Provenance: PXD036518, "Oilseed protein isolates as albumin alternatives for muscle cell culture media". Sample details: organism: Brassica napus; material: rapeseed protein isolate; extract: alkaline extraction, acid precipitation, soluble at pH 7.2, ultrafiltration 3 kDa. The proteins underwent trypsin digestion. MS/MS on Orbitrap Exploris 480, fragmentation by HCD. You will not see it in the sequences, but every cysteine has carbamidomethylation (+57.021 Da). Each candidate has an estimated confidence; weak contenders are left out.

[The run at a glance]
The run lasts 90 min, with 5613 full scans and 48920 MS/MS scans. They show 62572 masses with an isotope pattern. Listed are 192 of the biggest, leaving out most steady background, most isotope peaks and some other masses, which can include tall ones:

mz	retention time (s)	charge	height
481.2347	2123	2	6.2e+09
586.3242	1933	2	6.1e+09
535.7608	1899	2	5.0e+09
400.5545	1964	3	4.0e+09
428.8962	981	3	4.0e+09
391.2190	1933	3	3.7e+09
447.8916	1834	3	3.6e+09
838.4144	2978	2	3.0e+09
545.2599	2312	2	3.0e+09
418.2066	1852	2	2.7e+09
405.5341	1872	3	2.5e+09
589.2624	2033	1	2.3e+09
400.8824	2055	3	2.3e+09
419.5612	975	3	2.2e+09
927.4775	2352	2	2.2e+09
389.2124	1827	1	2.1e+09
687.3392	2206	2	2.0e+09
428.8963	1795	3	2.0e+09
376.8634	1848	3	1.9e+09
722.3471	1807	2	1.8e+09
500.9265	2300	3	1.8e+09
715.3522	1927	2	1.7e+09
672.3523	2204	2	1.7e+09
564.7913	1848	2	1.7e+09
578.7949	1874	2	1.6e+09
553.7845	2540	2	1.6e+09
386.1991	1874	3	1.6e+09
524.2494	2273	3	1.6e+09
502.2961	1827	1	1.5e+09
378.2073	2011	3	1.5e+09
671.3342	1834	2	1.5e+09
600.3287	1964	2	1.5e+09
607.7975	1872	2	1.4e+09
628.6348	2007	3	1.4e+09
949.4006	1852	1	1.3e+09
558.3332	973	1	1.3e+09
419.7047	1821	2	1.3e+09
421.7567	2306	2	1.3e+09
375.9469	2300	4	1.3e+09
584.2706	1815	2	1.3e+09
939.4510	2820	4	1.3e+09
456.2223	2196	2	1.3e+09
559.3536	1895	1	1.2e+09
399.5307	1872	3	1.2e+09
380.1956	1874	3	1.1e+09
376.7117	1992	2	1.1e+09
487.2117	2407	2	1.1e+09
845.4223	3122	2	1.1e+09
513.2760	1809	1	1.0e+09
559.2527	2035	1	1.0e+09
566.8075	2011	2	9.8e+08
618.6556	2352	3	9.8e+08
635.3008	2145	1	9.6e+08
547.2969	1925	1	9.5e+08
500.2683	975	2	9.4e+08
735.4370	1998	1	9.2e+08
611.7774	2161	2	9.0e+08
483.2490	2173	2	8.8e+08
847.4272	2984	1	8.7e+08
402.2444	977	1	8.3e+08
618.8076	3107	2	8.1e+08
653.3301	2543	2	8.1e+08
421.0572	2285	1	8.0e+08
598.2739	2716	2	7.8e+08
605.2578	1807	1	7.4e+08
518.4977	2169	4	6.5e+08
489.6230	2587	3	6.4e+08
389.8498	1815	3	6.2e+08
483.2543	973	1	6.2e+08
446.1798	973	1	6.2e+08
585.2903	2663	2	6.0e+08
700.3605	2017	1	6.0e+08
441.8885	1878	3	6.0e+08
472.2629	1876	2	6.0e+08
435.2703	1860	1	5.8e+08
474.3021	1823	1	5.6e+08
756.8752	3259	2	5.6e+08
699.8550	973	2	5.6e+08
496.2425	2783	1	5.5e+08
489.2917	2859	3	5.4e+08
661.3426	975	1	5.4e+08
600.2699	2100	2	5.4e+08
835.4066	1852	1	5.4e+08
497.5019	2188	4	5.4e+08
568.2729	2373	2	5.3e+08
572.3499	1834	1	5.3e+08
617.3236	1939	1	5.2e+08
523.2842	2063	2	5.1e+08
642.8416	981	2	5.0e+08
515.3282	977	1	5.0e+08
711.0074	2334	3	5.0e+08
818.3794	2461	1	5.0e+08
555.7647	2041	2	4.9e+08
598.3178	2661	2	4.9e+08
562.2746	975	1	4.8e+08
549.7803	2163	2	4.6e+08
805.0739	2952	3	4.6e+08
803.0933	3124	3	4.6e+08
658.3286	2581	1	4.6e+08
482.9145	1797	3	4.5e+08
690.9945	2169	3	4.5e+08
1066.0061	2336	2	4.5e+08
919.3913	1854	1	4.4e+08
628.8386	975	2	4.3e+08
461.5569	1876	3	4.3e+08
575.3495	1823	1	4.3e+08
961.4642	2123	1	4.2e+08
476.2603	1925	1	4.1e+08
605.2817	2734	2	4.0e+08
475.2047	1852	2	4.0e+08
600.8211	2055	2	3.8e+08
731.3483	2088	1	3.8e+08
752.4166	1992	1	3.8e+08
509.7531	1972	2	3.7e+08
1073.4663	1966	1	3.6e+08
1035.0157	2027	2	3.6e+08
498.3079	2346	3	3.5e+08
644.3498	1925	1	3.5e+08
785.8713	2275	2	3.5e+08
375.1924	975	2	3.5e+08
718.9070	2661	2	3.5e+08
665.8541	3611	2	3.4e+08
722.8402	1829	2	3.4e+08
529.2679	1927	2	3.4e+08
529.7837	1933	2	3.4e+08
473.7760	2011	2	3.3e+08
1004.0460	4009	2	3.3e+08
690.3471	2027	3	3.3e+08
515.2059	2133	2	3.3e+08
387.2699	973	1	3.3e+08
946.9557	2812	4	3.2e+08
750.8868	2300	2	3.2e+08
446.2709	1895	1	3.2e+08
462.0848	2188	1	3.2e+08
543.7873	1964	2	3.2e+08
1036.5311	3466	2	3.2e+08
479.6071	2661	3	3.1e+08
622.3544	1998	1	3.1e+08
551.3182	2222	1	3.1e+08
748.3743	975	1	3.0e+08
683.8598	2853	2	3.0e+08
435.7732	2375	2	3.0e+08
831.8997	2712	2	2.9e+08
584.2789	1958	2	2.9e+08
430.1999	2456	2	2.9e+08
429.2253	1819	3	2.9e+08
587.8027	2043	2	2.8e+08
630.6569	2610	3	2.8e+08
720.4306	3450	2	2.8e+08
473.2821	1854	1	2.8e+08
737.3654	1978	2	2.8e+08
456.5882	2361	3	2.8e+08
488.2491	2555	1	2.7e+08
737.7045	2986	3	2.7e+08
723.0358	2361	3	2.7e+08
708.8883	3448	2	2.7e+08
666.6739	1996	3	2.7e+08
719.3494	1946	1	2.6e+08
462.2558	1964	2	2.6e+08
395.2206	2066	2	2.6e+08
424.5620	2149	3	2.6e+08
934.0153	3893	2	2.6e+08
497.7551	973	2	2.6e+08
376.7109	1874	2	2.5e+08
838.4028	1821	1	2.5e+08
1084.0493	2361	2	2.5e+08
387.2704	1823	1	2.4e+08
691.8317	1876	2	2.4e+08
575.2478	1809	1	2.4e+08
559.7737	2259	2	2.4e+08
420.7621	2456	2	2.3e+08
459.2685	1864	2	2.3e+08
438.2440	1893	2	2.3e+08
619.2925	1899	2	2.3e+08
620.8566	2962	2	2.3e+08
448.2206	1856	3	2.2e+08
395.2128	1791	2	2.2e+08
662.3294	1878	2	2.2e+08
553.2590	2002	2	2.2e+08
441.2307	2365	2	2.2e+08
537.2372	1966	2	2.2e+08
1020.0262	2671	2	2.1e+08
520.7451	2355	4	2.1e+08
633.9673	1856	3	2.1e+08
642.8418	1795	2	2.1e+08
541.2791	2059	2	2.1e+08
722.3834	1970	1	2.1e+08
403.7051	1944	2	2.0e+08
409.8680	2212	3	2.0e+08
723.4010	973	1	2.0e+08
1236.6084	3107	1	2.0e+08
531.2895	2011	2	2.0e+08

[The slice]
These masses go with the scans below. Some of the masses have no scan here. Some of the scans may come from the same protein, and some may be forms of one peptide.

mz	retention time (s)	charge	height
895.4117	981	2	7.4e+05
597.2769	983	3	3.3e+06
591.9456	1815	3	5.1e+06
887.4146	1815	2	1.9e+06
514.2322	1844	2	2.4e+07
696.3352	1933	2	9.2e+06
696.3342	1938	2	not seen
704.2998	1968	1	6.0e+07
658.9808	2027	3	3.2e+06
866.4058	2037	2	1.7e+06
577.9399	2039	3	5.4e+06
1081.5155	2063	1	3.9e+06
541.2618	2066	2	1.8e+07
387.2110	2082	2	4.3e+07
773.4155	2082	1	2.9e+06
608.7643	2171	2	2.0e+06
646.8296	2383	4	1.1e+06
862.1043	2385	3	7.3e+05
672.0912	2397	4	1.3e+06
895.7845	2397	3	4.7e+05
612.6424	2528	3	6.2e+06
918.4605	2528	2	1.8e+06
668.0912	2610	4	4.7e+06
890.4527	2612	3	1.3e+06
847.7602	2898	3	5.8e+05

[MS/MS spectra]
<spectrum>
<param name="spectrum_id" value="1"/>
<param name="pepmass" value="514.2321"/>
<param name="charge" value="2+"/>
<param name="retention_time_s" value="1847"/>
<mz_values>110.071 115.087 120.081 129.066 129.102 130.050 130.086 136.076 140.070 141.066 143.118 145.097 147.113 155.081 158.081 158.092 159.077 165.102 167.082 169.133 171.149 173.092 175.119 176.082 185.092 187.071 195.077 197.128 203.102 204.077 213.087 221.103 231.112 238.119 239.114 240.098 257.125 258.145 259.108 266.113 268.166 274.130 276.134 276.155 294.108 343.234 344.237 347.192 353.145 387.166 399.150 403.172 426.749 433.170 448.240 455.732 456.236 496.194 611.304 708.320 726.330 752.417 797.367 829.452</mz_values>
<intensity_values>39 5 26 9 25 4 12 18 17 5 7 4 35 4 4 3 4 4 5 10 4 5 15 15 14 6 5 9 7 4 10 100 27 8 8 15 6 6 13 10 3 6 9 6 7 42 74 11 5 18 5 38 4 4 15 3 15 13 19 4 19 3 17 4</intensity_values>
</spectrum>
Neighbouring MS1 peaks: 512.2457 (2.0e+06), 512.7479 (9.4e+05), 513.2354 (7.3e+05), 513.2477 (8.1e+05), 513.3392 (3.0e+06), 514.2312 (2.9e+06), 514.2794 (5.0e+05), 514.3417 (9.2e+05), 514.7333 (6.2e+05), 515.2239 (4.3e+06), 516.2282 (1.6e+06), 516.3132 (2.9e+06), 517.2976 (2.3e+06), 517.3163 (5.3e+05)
Rank 1: ETADYTAEK (prob. 99%)
Fragment assignments:
129.102: y1-H2O
130.086: y1-NH3
136.076: immonium Y
147.113: y1
203.102: a2
213.087: b2-H2O
258.145: y2-H2O
276.155: y2
347.192: y3
399.150: b4-H2O
448.240: y4
611.304: y5
708.320: y6-H2O
726.330: y6
797.367: y7

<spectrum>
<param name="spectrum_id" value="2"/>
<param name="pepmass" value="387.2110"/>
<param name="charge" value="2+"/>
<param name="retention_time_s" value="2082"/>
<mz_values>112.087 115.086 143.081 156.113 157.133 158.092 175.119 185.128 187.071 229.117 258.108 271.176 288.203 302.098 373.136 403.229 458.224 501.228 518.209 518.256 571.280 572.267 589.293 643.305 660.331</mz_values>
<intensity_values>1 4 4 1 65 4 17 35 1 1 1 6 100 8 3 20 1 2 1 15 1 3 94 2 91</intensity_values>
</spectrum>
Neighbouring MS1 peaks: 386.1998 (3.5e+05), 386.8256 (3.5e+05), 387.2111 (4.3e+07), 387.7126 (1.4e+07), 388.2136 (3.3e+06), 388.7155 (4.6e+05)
Rank 1: LAADDLR (prob. 99%)
Fragment assignments:
112.087: immonium R-NH3
115.086: int. AA-CO
143.081: int. AA
157.133: a2
158.092: y1-NH3
175.119: y1
185.128: b2
187.071: int. AD
229.117: int. DL
258.108: int. AAD
271.176: y2-NH3
288.203: y2
302.098: int. ADD
373.136: int. AADD
403.229: y3
501.228: y4-NH3
518.256: y4
571.280: y5-H2O
572.267: y5-NH3
589.293: y5
643.305: y6-NH3
660.331: y6

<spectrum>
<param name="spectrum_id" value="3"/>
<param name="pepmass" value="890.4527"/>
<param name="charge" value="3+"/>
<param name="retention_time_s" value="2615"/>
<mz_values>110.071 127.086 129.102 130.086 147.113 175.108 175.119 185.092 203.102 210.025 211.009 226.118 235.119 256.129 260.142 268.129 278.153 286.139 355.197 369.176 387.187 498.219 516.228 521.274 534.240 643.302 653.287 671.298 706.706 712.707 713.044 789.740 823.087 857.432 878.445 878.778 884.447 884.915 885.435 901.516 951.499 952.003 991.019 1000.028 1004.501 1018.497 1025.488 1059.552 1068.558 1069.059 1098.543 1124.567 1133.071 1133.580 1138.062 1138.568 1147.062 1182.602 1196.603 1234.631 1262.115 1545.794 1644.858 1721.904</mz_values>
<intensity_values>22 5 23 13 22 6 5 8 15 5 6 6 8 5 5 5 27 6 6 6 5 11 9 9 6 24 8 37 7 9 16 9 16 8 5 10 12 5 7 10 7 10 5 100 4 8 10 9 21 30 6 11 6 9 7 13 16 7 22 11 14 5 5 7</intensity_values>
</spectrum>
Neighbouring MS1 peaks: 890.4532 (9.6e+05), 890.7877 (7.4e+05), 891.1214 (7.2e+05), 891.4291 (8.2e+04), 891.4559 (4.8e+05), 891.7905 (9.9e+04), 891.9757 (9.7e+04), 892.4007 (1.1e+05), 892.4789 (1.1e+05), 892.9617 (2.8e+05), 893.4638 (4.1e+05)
Rank 1: TTTTEHPSAVVEETERPGIIGSVMK (prob. 99%)
Fragment assignments:
110.071: immonium H
129.102: y1-H2O
130.086: y1-NH3
147.113: y1
175.108: a2
185.092: b2-H2O
203.102: b2
235.119: int. HP
256.129: int. PSA
260.142: y2-H2O
278.153: y2
286.139: b3-H2O
355.197: int. PSAV
387.187: b4-H2O
516.228: b5-H2O
521.274: y5
534.240: b5
643.302: a6
653.287: b6-H2O
671.298: b6
823.087: y23+++
884.447: p-H2O+++
884.915: b16++
901.516: y9
951.499: y18++
952.003: y18++ isotope
991.019: y19-H2O++
1000.028: y19++
1018.497: b19++
1025.488: b10
1059.552: y20-H2O++
1068.558: y20++
1069.059: y20++ isotope
1133.071: y21++
1133.580: y21++ isotope
1138.062: b22-H2O++
1138.568: b22-H2O++ isotope
1147.062: b22++
1196.603: b23++
1262.115: b24++
1545.794: y14
1644.858: y15

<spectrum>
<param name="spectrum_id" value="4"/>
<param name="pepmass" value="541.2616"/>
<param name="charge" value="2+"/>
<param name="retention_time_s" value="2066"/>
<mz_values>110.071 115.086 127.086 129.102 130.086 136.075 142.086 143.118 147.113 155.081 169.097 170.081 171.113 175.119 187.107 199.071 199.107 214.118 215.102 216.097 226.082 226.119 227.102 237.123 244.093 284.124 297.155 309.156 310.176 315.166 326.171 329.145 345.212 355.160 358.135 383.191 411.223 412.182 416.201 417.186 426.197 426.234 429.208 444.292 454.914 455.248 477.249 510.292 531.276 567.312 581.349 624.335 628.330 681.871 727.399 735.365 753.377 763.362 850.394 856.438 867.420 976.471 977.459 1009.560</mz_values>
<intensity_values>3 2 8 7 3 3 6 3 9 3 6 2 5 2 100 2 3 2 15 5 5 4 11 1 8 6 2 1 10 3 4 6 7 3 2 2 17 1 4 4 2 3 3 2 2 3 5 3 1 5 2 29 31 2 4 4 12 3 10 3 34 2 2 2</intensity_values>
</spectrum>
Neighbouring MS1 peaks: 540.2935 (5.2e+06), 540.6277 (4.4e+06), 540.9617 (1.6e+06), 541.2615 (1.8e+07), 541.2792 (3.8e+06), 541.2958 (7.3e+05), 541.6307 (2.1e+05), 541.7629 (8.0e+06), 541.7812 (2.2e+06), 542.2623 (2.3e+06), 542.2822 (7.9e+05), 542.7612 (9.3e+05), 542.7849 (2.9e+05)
Rank 1: DVNEGGVTYK (prob. 99%)
Fragment assignments:
129.102: y1-H2O
130.086: y1-NH3
136.075: immonium Y
147.113: y1
187.107: a2
214.118: int. VN
215.102: b2
216.097: int. NE-CO
226.082: int. NE-H2O
244.093: int. NE
310.176: y2
315.166: int. GGVT
329.145: b3
358.135: int. NEGG
411.223: y3
510.292: y4
567.312: y5
624.335: y6
735.365: y7-H2O
753.377: y7
850.394: y8-NH3
867.420: y8
Apparently also in the isolation window: AGPEVPGEPTK/2 at m/z 541.28, with b3 226.119, y3 345.212, b4 355.160, y5 531.276, y6 628.330, y7 727.399, y8 856.438

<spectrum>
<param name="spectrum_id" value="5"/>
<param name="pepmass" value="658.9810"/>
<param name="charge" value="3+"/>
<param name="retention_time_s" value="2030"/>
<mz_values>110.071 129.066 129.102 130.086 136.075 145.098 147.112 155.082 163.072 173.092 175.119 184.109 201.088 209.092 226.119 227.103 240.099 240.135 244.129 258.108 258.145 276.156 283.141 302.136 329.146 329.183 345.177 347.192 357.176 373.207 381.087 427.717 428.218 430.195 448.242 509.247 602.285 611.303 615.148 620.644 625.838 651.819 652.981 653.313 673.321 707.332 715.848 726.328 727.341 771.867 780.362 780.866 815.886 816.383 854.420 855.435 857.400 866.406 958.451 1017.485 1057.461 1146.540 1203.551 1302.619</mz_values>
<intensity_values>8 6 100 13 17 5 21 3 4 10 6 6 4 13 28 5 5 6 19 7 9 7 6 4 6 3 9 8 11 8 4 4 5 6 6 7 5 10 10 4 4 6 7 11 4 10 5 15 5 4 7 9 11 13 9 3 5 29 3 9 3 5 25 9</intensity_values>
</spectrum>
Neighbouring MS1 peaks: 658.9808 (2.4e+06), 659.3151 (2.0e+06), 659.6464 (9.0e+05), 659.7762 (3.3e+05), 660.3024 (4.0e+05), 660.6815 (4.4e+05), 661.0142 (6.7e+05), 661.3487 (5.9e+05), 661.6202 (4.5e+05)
Rank 1: DKTAEQVGEYKDYTAEK (prob. 99%)
Fragment assignments:
129.102: y1-H2O
130.086: y1-NH3
136.075: immonium Y
147.112: y1
173.092: b3++
201.088: int. AE
226.119: b2-H2O
227.103: b2-NH3
240.099: int. EQ-H2O
244.129: b2
258.108: int. EQ
258.145: y2-H2O
276.156: y2
302.136: int. TAE
329.146: int. AEQ
329.183: y3-H2O
345.177: b3
347.192: y3
357.176: int. EQV
427.717: y7++
430.195: int. TAEQ
448.242: y4
509.247: y8++
602.285: y10++
611.303: y5
651.819: y11++
652.981: p-H2O+++
653.313: p-NH3+++
673.321: b6
707.332: y12-NH3++
715.848: y12++
726.328: y6
780.362: y13++
780.866: y13++ isotope
815.886: y14++
816.383: y14++ isotope
854.420: y7
857.400: y15-H2O++
866.406: y15++
958.451: b9
1017.485: y8
1146.540: y9
1203.551: y10
1302.619: y11

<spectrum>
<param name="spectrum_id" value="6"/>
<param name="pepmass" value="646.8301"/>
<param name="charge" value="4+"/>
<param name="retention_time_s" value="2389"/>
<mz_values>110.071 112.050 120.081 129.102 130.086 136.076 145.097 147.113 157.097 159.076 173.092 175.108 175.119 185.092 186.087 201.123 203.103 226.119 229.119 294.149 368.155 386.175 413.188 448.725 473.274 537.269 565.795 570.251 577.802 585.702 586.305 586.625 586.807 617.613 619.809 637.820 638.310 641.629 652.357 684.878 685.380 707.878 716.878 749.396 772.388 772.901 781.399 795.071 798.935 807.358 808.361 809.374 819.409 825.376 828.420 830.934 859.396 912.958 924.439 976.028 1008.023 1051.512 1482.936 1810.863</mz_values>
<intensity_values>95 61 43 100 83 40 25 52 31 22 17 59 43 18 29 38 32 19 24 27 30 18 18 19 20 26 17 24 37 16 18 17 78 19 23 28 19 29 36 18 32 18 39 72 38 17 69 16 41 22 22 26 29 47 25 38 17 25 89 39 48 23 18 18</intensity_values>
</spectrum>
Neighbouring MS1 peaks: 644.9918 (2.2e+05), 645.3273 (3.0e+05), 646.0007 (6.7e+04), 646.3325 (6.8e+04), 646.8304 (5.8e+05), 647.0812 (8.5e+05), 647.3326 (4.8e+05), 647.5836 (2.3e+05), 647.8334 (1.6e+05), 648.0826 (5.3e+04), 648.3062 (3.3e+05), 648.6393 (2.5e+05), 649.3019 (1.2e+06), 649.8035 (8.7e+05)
Rank 1: TTTEHPSAVVEETERPGIIGSVM(ox)K (prob. 90%)
Fragment assignments:
110.071: immonium H
129.102: y1-H2O
130.086: y1-NH3
147.113: y1
159.076: int. SA
175.108: a2
185.092: b2-H2O
201.123: int. VE-CO
203.103: b2
229.119: int. VE
294.149: y2
368.155: int. TEH
413.188: b8++
473.274: y5-CH4SO
537.269: y5
570.251: b5
652.357: y12++
684.878: y13-CH4SO++
707.878: y13-H2O++
716.878: y13++
749.396: y14-CH4SO++
772.388: y14-H2O++
781.399: y14++
798.935: y15-CH4SO++
807.358: b8-H2O
808.361: b8-H2O isotope
825.376: b8
828.420: y23+++
830.934: y15++
924.439: b9
976.028: y19-CH4SO++
1008.023: y19++

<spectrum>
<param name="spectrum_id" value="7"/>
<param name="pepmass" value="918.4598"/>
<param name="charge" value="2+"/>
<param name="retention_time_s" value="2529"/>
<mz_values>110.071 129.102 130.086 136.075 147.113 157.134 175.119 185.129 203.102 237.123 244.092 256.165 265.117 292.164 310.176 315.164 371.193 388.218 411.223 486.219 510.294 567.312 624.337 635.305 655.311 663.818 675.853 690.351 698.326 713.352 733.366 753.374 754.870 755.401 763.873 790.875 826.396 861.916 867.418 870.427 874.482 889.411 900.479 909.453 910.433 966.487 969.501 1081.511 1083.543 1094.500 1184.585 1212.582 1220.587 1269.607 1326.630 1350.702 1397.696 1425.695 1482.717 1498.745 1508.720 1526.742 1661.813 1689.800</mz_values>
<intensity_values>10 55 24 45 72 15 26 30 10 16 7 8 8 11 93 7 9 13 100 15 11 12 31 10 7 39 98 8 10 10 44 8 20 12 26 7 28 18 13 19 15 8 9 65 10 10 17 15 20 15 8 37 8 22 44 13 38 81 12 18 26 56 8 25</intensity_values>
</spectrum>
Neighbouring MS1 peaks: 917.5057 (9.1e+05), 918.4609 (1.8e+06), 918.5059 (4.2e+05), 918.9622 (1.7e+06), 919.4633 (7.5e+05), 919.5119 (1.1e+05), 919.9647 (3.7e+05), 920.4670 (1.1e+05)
Compared with scan 4, the neutral mass is about 754.40 Da heavier. The peaks in common include that scan's y1, y2, y3, y4, y5, y6, y7 and y8. Shifted by that mass: scan 4's b2 to 969.501 (b9 here), b3 to 1083.543 (b10 here).
Rank 1: LAADDLRDVNEGGVTYK (prob. 99%)
Fragment assignments:
129.102: y1-H2O
130.086: y1-NH3
136.075: immonium Y
147.113: y1
157.134: a2
185.129: b2
237.123: int. TY-CO
244.092: int. NE
256.165: b3
265.117: int. TY
292.164: y2-H2O
310.176: y2
315.164: int. GGVT
371.193: b4
411.223: y3
486.219: b5
510.294: y4
567.312: y5
624.337: y6
635.305: b12++
655.311: b13-NH3++
663.818: b13++
675.853: y12++
713.352: b14++
733.366: y13++
753.374: y7
754.870: b15-H2O++
755.401: b7
763.873: b15++
790.875: y14++
826.396: y15++
861.916: y16++
867.418: y8
870.427: b8
909.453: p-H2O++
966.487: y9
969.501: b9
1081.511: y10
1083.543: b10
1184.585: a11
1212.582: b11
1220.587: y11-NH3
1269.607: b12
1326.630: b13
1350.702: y12
1397.696: a14
1425.695: b14
1498.745: a15
1508.720: b15-H2O
1526.742: b15
1661.813: a16
1689.800: b16

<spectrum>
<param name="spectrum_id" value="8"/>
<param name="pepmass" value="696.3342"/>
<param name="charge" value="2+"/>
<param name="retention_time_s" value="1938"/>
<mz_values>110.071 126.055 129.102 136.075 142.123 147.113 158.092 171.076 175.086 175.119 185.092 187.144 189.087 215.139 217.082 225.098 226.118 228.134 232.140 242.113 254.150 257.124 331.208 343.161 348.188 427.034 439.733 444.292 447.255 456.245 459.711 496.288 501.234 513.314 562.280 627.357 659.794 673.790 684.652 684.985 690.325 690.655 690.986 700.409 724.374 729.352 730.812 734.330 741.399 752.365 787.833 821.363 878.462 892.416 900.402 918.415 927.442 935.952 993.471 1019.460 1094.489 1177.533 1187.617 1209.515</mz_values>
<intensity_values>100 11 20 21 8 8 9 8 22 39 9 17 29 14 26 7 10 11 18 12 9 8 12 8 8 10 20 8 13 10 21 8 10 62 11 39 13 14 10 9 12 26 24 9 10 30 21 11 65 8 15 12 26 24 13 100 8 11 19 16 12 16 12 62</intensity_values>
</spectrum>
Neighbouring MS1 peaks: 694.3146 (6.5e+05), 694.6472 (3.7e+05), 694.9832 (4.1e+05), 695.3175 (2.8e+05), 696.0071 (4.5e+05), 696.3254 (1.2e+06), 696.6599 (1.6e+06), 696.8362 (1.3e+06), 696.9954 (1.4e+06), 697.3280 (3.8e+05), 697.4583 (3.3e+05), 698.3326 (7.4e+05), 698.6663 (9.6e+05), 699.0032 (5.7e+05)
Rank 1: LTGTTPSGDDVGSGK (prob. 99%)
Fragment assignments:
129.102: y1-H2O
147.113: y1
187.144: a2
215.139: b2
242.113: int. PSG
254.150: b3-H2O
343.161: int. TPSG
348.188: y4
447.255: y5
456.245: b5-H2O
459.711: y10++
501.234: y11-H2O++
562.280: y6
734.330: y8
821.363: y9
900.402: y10-H2O
918.415: y10
1019.460: y11
1177.533: y13

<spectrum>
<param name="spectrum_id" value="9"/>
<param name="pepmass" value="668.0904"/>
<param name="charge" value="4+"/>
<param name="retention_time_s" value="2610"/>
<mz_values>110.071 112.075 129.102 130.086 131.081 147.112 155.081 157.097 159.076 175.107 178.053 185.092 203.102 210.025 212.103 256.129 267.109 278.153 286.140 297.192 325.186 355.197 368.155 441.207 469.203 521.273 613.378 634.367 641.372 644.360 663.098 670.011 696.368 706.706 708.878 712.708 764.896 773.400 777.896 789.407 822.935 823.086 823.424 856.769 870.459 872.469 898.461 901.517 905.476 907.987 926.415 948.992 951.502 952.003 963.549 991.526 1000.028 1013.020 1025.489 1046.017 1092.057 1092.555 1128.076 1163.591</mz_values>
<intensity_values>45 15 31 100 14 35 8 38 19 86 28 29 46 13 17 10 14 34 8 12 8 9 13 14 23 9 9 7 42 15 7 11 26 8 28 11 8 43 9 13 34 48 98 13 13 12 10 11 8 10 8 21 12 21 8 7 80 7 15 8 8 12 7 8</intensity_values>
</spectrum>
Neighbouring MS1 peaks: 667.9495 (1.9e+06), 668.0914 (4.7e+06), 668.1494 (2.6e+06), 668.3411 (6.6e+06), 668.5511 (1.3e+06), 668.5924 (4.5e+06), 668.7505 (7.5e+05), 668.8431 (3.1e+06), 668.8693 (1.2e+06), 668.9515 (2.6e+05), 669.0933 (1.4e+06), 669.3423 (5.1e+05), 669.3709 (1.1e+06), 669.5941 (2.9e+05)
The same neutral mass as scan 3, in a different charge state and at about the same time. The peaks in common include scan 3's b10, y1, y2, y5, y9, y18++, y19++ and y23+++.
Rank 1: TTTTEHPSAVVEETERPGIIGSVMK (prob. 99%)
Fragment assignments:
110.071: immonium H
129.102: y1-H2O
130.086: y1-NH3
131.081: int. SA-CO
147.112: y1
155.081: int. PG
159.076: int. SA
175.107: a2
185.092: b2-H2O
203.102: b2
256.129: int. PSA
267.109: int. EH
278.153: y2
286.140: b3-H2O
355.197: int. PSAV
368.155: int. TEH
469.203: int. TTEH
521.273: y5
644.360: y12++
708.878: y13++
712.708: y20+++
773.400: y14++
789.407: y22+++
822.935: y15++
823.086: y23+++
823.424: y23+++ isotope
856.769: y24+++
872.469: y16++
901.517: y9
907.987: y17++
926.415: b9
951.502: y18++
952.003: y18++ isotope
1000.028: y19++
1025.489: b10

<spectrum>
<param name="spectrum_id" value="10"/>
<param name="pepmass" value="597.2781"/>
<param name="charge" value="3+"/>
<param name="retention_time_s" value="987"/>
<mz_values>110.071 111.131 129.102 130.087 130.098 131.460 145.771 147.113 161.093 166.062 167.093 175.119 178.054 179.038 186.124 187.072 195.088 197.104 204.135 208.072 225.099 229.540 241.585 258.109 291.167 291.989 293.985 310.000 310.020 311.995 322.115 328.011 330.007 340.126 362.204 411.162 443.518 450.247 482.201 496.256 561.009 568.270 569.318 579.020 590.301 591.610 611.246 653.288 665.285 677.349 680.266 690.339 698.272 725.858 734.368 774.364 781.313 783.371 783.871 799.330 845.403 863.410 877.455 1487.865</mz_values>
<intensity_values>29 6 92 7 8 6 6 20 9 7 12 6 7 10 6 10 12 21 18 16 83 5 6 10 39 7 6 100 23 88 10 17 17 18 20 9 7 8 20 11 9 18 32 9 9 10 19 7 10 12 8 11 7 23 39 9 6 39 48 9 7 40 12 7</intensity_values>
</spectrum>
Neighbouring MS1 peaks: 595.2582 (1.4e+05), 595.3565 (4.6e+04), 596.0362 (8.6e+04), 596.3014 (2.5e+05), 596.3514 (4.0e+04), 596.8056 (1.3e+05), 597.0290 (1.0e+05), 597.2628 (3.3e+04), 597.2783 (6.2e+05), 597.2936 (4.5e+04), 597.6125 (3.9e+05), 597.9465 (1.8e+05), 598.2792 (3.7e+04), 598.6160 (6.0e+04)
Rank 1: SHDAAESTKEGSEVASGK (prob. 99%)
Fragment assignments:
110.071: immonium H
129.102: y1-H2O
130.087: y1-NH3
147.113: y1
186.124: y2-H2O
187.072: int. DA
197.104: a2
204.135: y2
225.099: b2
258.109: int. DAA
291.167: y3
322.115: b3-H2O
340.126: b3
362.204: y4
411.162: b4
482.201: b5
496.256: y10++
568.270: y17+++
590.301: y12++
591.610: p-NH3+++
611.246: b6
665.285: b13++
677.349: y7
680.266: b7-H2O
690.339: y14++
698.272: b7
725.858: y15++
734.368: y8
774.364: y16-H2O++
781.313: b8-H2O
783.371: y16++
783.871: y16++ isotope
799.330: b8
845.403: y9-H2O
863.410: y9

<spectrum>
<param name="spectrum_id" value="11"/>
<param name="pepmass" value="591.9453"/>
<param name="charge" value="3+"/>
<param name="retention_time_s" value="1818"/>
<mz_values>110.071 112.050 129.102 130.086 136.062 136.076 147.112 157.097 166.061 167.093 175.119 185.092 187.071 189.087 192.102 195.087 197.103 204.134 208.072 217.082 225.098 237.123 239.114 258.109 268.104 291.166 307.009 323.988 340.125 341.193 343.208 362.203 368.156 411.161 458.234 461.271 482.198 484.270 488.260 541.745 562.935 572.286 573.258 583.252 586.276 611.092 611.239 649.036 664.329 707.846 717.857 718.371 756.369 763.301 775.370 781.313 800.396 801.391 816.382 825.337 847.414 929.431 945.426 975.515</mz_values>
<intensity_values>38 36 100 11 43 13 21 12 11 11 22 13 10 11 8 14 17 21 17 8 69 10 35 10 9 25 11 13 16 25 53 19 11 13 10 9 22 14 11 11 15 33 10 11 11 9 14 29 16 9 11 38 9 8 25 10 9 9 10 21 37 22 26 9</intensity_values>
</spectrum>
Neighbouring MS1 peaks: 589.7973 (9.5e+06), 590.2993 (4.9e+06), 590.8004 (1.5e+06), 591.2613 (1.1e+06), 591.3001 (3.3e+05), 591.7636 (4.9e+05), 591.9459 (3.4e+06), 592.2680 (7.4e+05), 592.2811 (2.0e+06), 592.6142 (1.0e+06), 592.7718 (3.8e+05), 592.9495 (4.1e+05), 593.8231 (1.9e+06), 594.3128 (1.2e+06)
Rank 1: SHDAAESTKEGAEVASGK (prob. 99%)
Fragment assignments:
110.071: immonium H
129.102: y1-H2O
130.086: y1-NH3
147.112: y1
197.103: a2
204.134: y2
225.098: b2
258.109: int. DAA
291.166: y3
340.125: b3
362.203: y4
411.161: b4
461.271: y5
482.198: b5
488.260: y10++
562.935: y17+++
586.276: p-NH3+++
611.239: b6
717.857: y15++
718.371: y8
775.370: y16++
781.313: b8-H2O
847.414: y9
975.515: y10

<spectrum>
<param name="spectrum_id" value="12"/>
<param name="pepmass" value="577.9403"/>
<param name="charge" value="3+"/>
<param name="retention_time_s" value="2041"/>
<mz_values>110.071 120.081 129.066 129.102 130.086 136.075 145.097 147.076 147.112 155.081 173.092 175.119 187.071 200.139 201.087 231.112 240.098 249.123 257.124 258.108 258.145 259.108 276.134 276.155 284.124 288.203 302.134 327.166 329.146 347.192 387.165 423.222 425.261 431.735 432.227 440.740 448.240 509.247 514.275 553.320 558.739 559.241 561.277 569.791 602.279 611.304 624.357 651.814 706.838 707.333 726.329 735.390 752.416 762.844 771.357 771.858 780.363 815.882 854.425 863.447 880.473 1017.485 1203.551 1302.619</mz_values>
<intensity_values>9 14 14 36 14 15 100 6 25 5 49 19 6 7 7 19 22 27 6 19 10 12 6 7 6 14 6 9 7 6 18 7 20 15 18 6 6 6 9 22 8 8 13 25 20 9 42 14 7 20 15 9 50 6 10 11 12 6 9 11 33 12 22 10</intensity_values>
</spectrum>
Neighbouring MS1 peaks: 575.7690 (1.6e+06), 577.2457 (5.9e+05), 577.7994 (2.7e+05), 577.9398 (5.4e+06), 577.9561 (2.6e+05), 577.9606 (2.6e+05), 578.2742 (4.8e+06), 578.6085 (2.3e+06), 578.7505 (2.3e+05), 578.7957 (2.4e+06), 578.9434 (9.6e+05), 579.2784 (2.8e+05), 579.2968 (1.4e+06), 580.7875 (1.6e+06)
Against scan 5, the neutral mass is about 243.12 Da lighter. The peaks in common include that scan's y8, y8++, y10, y10++, y11, y11++, y13++ and y14++.
Rank 1: TAEQVGEYKDYTAEK (prob. 99%)
Fragment assignments:
129.102: y1-H2O
130.086: y1-NH3
136.075: immonium Y
145.097: a2
147.112: y1
155.081: b2-H2O
173.092: b2
187.071: int. GE
201.087: int. AE
240.098: int. EQ-H2O
258.108: int. EQ
258.145: y2-H2O
276.155: y2
284.124: b3-H2O
302.134: b3
329.146: int. AEQ
347.192: y3
448.240: y4
509.247: y8++
602.279: y10++
611.304: y5
651.814: y11++
706.838: y12-H2O++
707.333: y12-NH3++
726.329: y6
771.357: y13-H2O++
771.858: y13-NH3++
780.363: y13++
815.882: y14++
854.425: y7
1017.485: y8
1203.551: y10
1302.619: y11
Apparently also in the isolation window: EFQQAQHLR/2 at m/z 578.80, with y1 175.119, y2 288.203, y3 425.261, y4 553.320, y5 624.357, y6 752.416, y7 880.473

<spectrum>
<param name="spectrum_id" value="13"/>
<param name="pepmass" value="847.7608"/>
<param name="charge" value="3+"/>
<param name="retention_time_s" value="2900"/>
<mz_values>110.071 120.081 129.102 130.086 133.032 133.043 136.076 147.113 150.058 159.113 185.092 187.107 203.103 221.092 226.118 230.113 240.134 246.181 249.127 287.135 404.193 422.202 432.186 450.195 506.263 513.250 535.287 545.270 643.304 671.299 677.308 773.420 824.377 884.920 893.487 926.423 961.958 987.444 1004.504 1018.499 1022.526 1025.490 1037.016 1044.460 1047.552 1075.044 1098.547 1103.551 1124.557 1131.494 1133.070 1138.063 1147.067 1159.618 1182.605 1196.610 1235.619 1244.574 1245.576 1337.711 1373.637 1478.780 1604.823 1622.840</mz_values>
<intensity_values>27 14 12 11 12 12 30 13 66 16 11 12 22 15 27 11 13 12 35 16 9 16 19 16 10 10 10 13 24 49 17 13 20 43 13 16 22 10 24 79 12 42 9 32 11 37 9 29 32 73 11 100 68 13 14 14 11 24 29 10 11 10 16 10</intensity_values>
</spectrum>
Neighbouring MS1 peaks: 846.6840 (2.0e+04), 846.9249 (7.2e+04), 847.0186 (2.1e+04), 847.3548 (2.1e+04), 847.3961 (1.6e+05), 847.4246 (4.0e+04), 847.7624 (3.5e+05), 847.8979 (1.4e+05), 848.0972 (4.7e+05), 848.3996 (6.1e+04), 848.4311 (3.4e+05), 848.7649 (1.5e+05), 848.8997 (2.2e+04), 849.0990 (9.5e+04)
Compared with scan 9, the neutral mass is about 128.07 Da lighter. The peaks in common include scan 9's b2, b9 and b10.
Rank 1: TTTTEHPSAVVEETERPGIIGSVM (prob. 90%)
Fragment assignments:
110.071: immonium H
150.058: y1
159.113: int. SV-CO
185.092: b2-H2O
187.107: int. SV
203.103: b2
249.127: y2
506.263: y5
513.250: b10++
643.304: a6
671.299: b6
773.420: y8
884.920: b16++
926.423: b9
961.958: b18++
1004.504: y19++
1018.499: b19++
1025.490: b10
1075.044: b20++
1103.551: b21++
1124.557: b11
1138.063: b22-H2O++
1147.067: b22++
1159.618: y11
1196.610: b23++

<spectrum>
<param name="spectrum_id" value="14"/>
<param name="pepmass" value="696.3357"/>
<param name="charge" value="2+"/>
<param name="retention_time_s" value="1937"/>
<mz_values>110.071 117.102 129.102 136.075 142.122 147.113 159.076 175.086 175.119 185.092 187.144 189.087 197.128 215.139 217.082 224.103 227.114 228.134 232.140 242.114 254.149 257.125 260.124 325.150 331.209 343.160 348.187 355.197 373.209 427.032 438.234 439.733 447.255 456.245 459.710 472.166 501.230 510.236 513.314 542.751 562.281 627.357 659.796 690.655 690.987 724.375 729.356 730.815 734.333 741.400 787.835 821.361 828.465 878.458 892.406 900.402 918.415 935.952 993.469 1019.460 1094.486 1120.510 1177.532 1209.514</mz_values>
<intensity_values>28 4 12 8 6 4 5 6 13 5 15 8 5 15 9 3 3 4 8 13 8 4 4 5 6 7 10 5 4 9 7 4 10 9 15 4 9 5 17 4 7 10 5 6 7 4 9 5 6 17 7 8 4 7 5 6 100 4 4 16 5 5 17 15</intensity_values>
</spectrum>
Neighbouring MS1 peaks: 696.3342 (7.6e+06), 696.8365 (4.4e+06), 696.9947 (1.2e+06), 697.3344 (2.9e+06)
Same precursor as scan 8 and at about the same time. The peaks in common include scan 8's y5, y6, y8, y9, y10, y10++, y11 and y13.
Rank 1: LTGTTPSGDDVGSGK (prob. 99%)
Fragment assignments:
129.102: y1-H2O
147.113: y1
159.076: int. TG
185.092: int. PS
187.144: a2
197.128: b2-H2O
215.139: b2
224.103: int. PSG-H2O
242.114: int. PSG
254.149: b3-H2O
260.124: int. TGT
343.160: int. TPSG
348.187: y4
355.197: b4-H2O
373.209: b4
447.255: y5
456.245: b5-H2O
459.710: y10++
472.166: int. PSGDD
501.230: y11-H2O++
510.236: y11++
562.281: y6
734.333: y8
821.361: y9
900.402: y10-H2O
918.415: y10
1019.460: y11
1120.510: y12
1177.532: y13

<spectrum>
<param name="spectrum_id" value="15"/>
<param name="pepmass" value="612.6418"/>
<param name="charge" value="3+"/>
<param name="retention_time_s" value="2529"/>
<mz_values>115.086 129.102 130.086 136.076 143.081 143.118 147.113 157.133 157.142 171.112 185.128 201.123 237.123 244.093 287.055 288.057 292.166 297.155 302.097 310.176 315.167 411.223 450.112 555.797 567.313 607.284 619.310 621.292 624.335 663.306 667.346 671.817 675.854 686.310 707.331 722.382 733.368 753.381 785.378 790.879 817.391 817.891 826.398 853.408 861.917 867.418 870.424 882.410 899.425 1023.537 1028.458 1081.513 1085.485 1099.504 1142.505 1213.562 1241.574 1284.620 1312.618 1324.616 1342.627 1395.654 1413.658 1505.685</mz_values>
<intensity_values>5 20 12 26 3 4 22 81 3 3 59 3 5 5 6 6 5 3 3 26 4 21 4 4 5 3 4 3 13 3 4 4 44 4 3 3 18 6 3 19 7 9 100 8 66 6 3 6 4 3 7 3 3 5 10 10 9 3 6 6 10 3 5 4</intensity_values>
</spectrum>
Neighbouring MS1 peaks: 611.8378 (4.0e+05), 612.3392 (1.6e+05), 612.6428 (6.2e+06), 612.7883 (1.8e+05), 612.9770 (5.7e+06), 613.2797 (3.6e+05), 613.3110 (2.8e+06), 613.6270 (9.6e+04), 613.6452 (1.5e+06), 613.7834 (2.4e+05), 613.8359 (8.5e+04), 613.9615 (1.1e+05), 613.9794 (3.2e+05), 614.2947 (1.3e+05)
Same neutral mass as scan 7, in a different charge state and at about the same time. The peaks in common include that scan's y7, y8, y10, y12++, y13++, y14++, y15++ and y16++.
Rank 1: LAADDLRDVNEGGVTYK (prob. 99%)
Fragment assignments:
115.086: int. AA-CO
129.102: y1-H2O
130.086: y1-NH3
136.076: immonium Y
143.081: int. AA
147.113: y1
157.133: a2
185.128: b2
201.123: int. VT
244.093: int. NE
292.166: y2-H2O
302.097: int. ADD
310.176: y2
315.167: int. GGVT
411.223: y3
567.313: y5
619.310: y11++
624.335: y6
667.346: y12-NH3++
675.854: y12++
733.368: y13++
753.381: y7
790.879: y14++
817.391: y15-H2O++
817.891: y15-NH3++
826.398: y15++
853.408: b8-NH3
861.917: y16++
867.418: y8
870.424: b8
1081.513: y10

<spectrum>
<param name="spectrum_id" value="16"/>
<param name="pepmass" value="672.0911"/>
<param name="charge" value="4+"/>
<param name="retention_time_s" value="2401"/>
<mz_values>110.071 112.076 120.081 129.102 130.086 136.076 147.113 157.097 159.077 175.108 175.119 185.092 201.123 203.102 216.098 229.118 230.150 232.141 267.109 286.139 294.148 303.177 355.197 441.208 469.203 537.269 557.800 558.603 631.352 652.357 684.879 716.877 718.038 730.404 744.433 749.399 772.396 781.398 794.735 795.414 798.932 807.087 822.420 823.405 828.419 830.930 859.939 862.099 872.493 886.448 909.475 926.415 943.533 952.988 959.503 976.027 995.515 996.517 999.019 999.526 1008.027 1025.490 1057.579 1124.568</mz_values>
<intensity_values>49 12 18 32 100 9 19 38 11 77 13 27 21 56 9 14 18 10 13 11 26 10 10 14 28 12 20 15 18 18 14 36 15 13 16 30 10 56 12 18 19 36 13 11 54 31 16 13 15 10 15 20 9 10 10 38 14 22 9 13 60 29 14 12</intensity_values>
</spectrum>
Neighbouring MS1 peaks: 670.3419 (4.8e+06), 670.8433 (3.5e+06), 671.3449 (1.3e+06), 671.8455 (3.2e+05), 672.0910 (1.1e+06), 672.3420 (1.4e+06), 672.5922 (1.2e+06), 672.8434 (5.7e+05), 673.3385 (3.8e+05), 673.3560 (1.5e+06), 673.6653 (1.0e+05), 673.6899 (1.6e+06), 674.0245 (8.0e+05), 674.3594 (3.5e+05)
Compared with scan 3, this peptide measures about 16.00 Da heavier. Shared peaks include scan 3's b2, b10 and y1. Moved by the same mass, divided by the ion's charge: scan 3's y2 to 294.148, y5 to 537.269, y18++ to 959.503, y19++ to 1008.027, y23+++ to 828.419.
Rank 1: TTTTEHPSAVVEETERPGIIGSVM(ox)K (prob. 99%)
Fragment assignments:
110.071: immonium H
129.102: y1-H2O
130.086: y1-NH3
147.113: y1
159.077: int. SA
175.108: a2
185.092: b2-H2O
201.123: int. VE-CO
203.102: b2
229.118: int. VE
230.150: y2-CH4SO
267.109: int. EH
286.139: b3-H2O
294.148: y2
355.197: int. PSAV
469.203: int. TTEH
537.269: y5
652.357: y12++
684.879: y13-CH4SO++
716.877: y13++
718.038: y20+++
749.399: y14-CH4SO++
772.396: y14-H2O++
781.398: y14++
794.735: y22+++
798.932: y15-CH4SO++
822.420: y15-NH3++
828.419: y23+++
830.930: y15++
862.099: y24+++
926.415: b9
959.503: y18++
976.027: y19-CH4SO++
999.019: y19-H2O++
999.526: y19-H2O++ isotope
1008.027: y19++
1025.490: b10
1124.568: b11

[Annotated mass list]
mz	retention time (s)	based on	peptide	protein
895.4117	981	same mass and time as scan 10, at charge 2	SHDAAESTKEGSEVASGK	BnaCnng32920D protein (A0A078J5N2)
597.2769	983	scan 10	SHDAAESTKEGSEVASGK	BnaCnng32920D protein (A0A078J5N2)
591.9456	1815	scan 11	SHDAAESTKEGAEVASGK	a variant or close relative of BnaCnng32920D protein (A0A078J5N2)
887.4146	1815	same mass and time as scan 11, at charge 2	SHDAAESTKEGAEVASGK	a variant or close relative of BnaCnng32920D protein (A0A078J5N2)
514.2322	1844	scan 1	ETADYTAEK	BnaCnng32920D protein (A0A078J5N2)
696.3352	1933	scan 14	LTGTTPSGDDVGSGK	a variant or close relative of BnaCnng32920D protein (A0A078J5N2)
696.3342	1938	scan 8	LTGTTPSGDDVGSGK	a variant or close relative of BnaCnng32920D protein (A0A078J5N2)
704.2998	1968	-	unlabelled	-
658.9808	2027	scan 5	DKTAEQVGEYKDYTAEK	a variant or close relative of BnaCnng32920D protein (A0A078J5N2)
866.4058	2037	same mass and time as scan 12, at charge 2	TAEQVGEYKDYTAEK	a variant or close relative of BnaCnng32920D protein (A0A078J5N2)
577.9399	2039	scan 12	TAEQVGEYKDYTAEK	a variant or close relative of BnaCnng32920D protein (A0A078J5N2)
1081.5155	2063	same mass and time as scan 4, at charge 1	DVNEGGVTYK	BnaCnng32920D protein (A0A078J5N2)
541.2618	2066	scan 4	DVNEGGVTYK	BnaCnng32920D protein (A0A078J5N2)
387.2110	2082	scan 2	LAADDLR	BnaCnng32920D protein (A0A078J5N2)
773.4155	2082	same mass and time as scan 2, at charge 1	LAADDLR	BnaCnng32920D protein (A0A078J5N2)
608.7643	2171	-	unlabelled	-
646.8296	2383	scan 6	TTTEHPSAVVEETERPGIIGSVM(ox)K	BnaCnng32920D protein (A0A078J5N2)
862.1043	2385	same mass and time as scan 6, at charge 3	TTTEHPSAVVEETERPGIIGSVM(ox)K	BnaCnng32920D protein (A0A078J5N2)
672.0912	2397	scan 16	TTTTEHPSAVVEETERPGIIGSVM(ox)K	BnaCnng32920D protein (A0A078J5N2)
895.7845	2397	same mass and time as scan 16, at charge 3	TTTTEHPSAVVEETERPGIIGSVM(ox)K	BnaCnng32920D protein (A0A078J5N2)
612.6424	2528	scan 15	LAADDLRDVNEGGVTYK	BnaCnng32920D protein (A0A078J5N2)
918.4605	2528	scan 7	LAADDLRDVNEGGVTYK	BnaCnng32920D protein (A0A078J5N2)
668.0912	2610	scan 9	TTTTEHPSAVVEETERPGIIGSVMK	BnaCnng32920D protein (A0A078J5N2)
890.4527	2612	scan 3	TTTTEHPSAVVEETERPGIIGSVMK	BnaCnng32920D protein (A0A078J5N2)
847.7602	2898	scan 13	TTTTEHPSAVVEETERPGIIGSVM	BnaCnng32920D protein (A0A078J5N2)

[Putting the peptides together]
- Scans 1, 2, 3, 4, 5, 6, 7, 8, 9, 10, 11, 12, 13, 14, 15 and 16: 12 peptides of BnaCnng32920D protein (BnaCnng32920D, A0A078J5N2) or of its close relatives.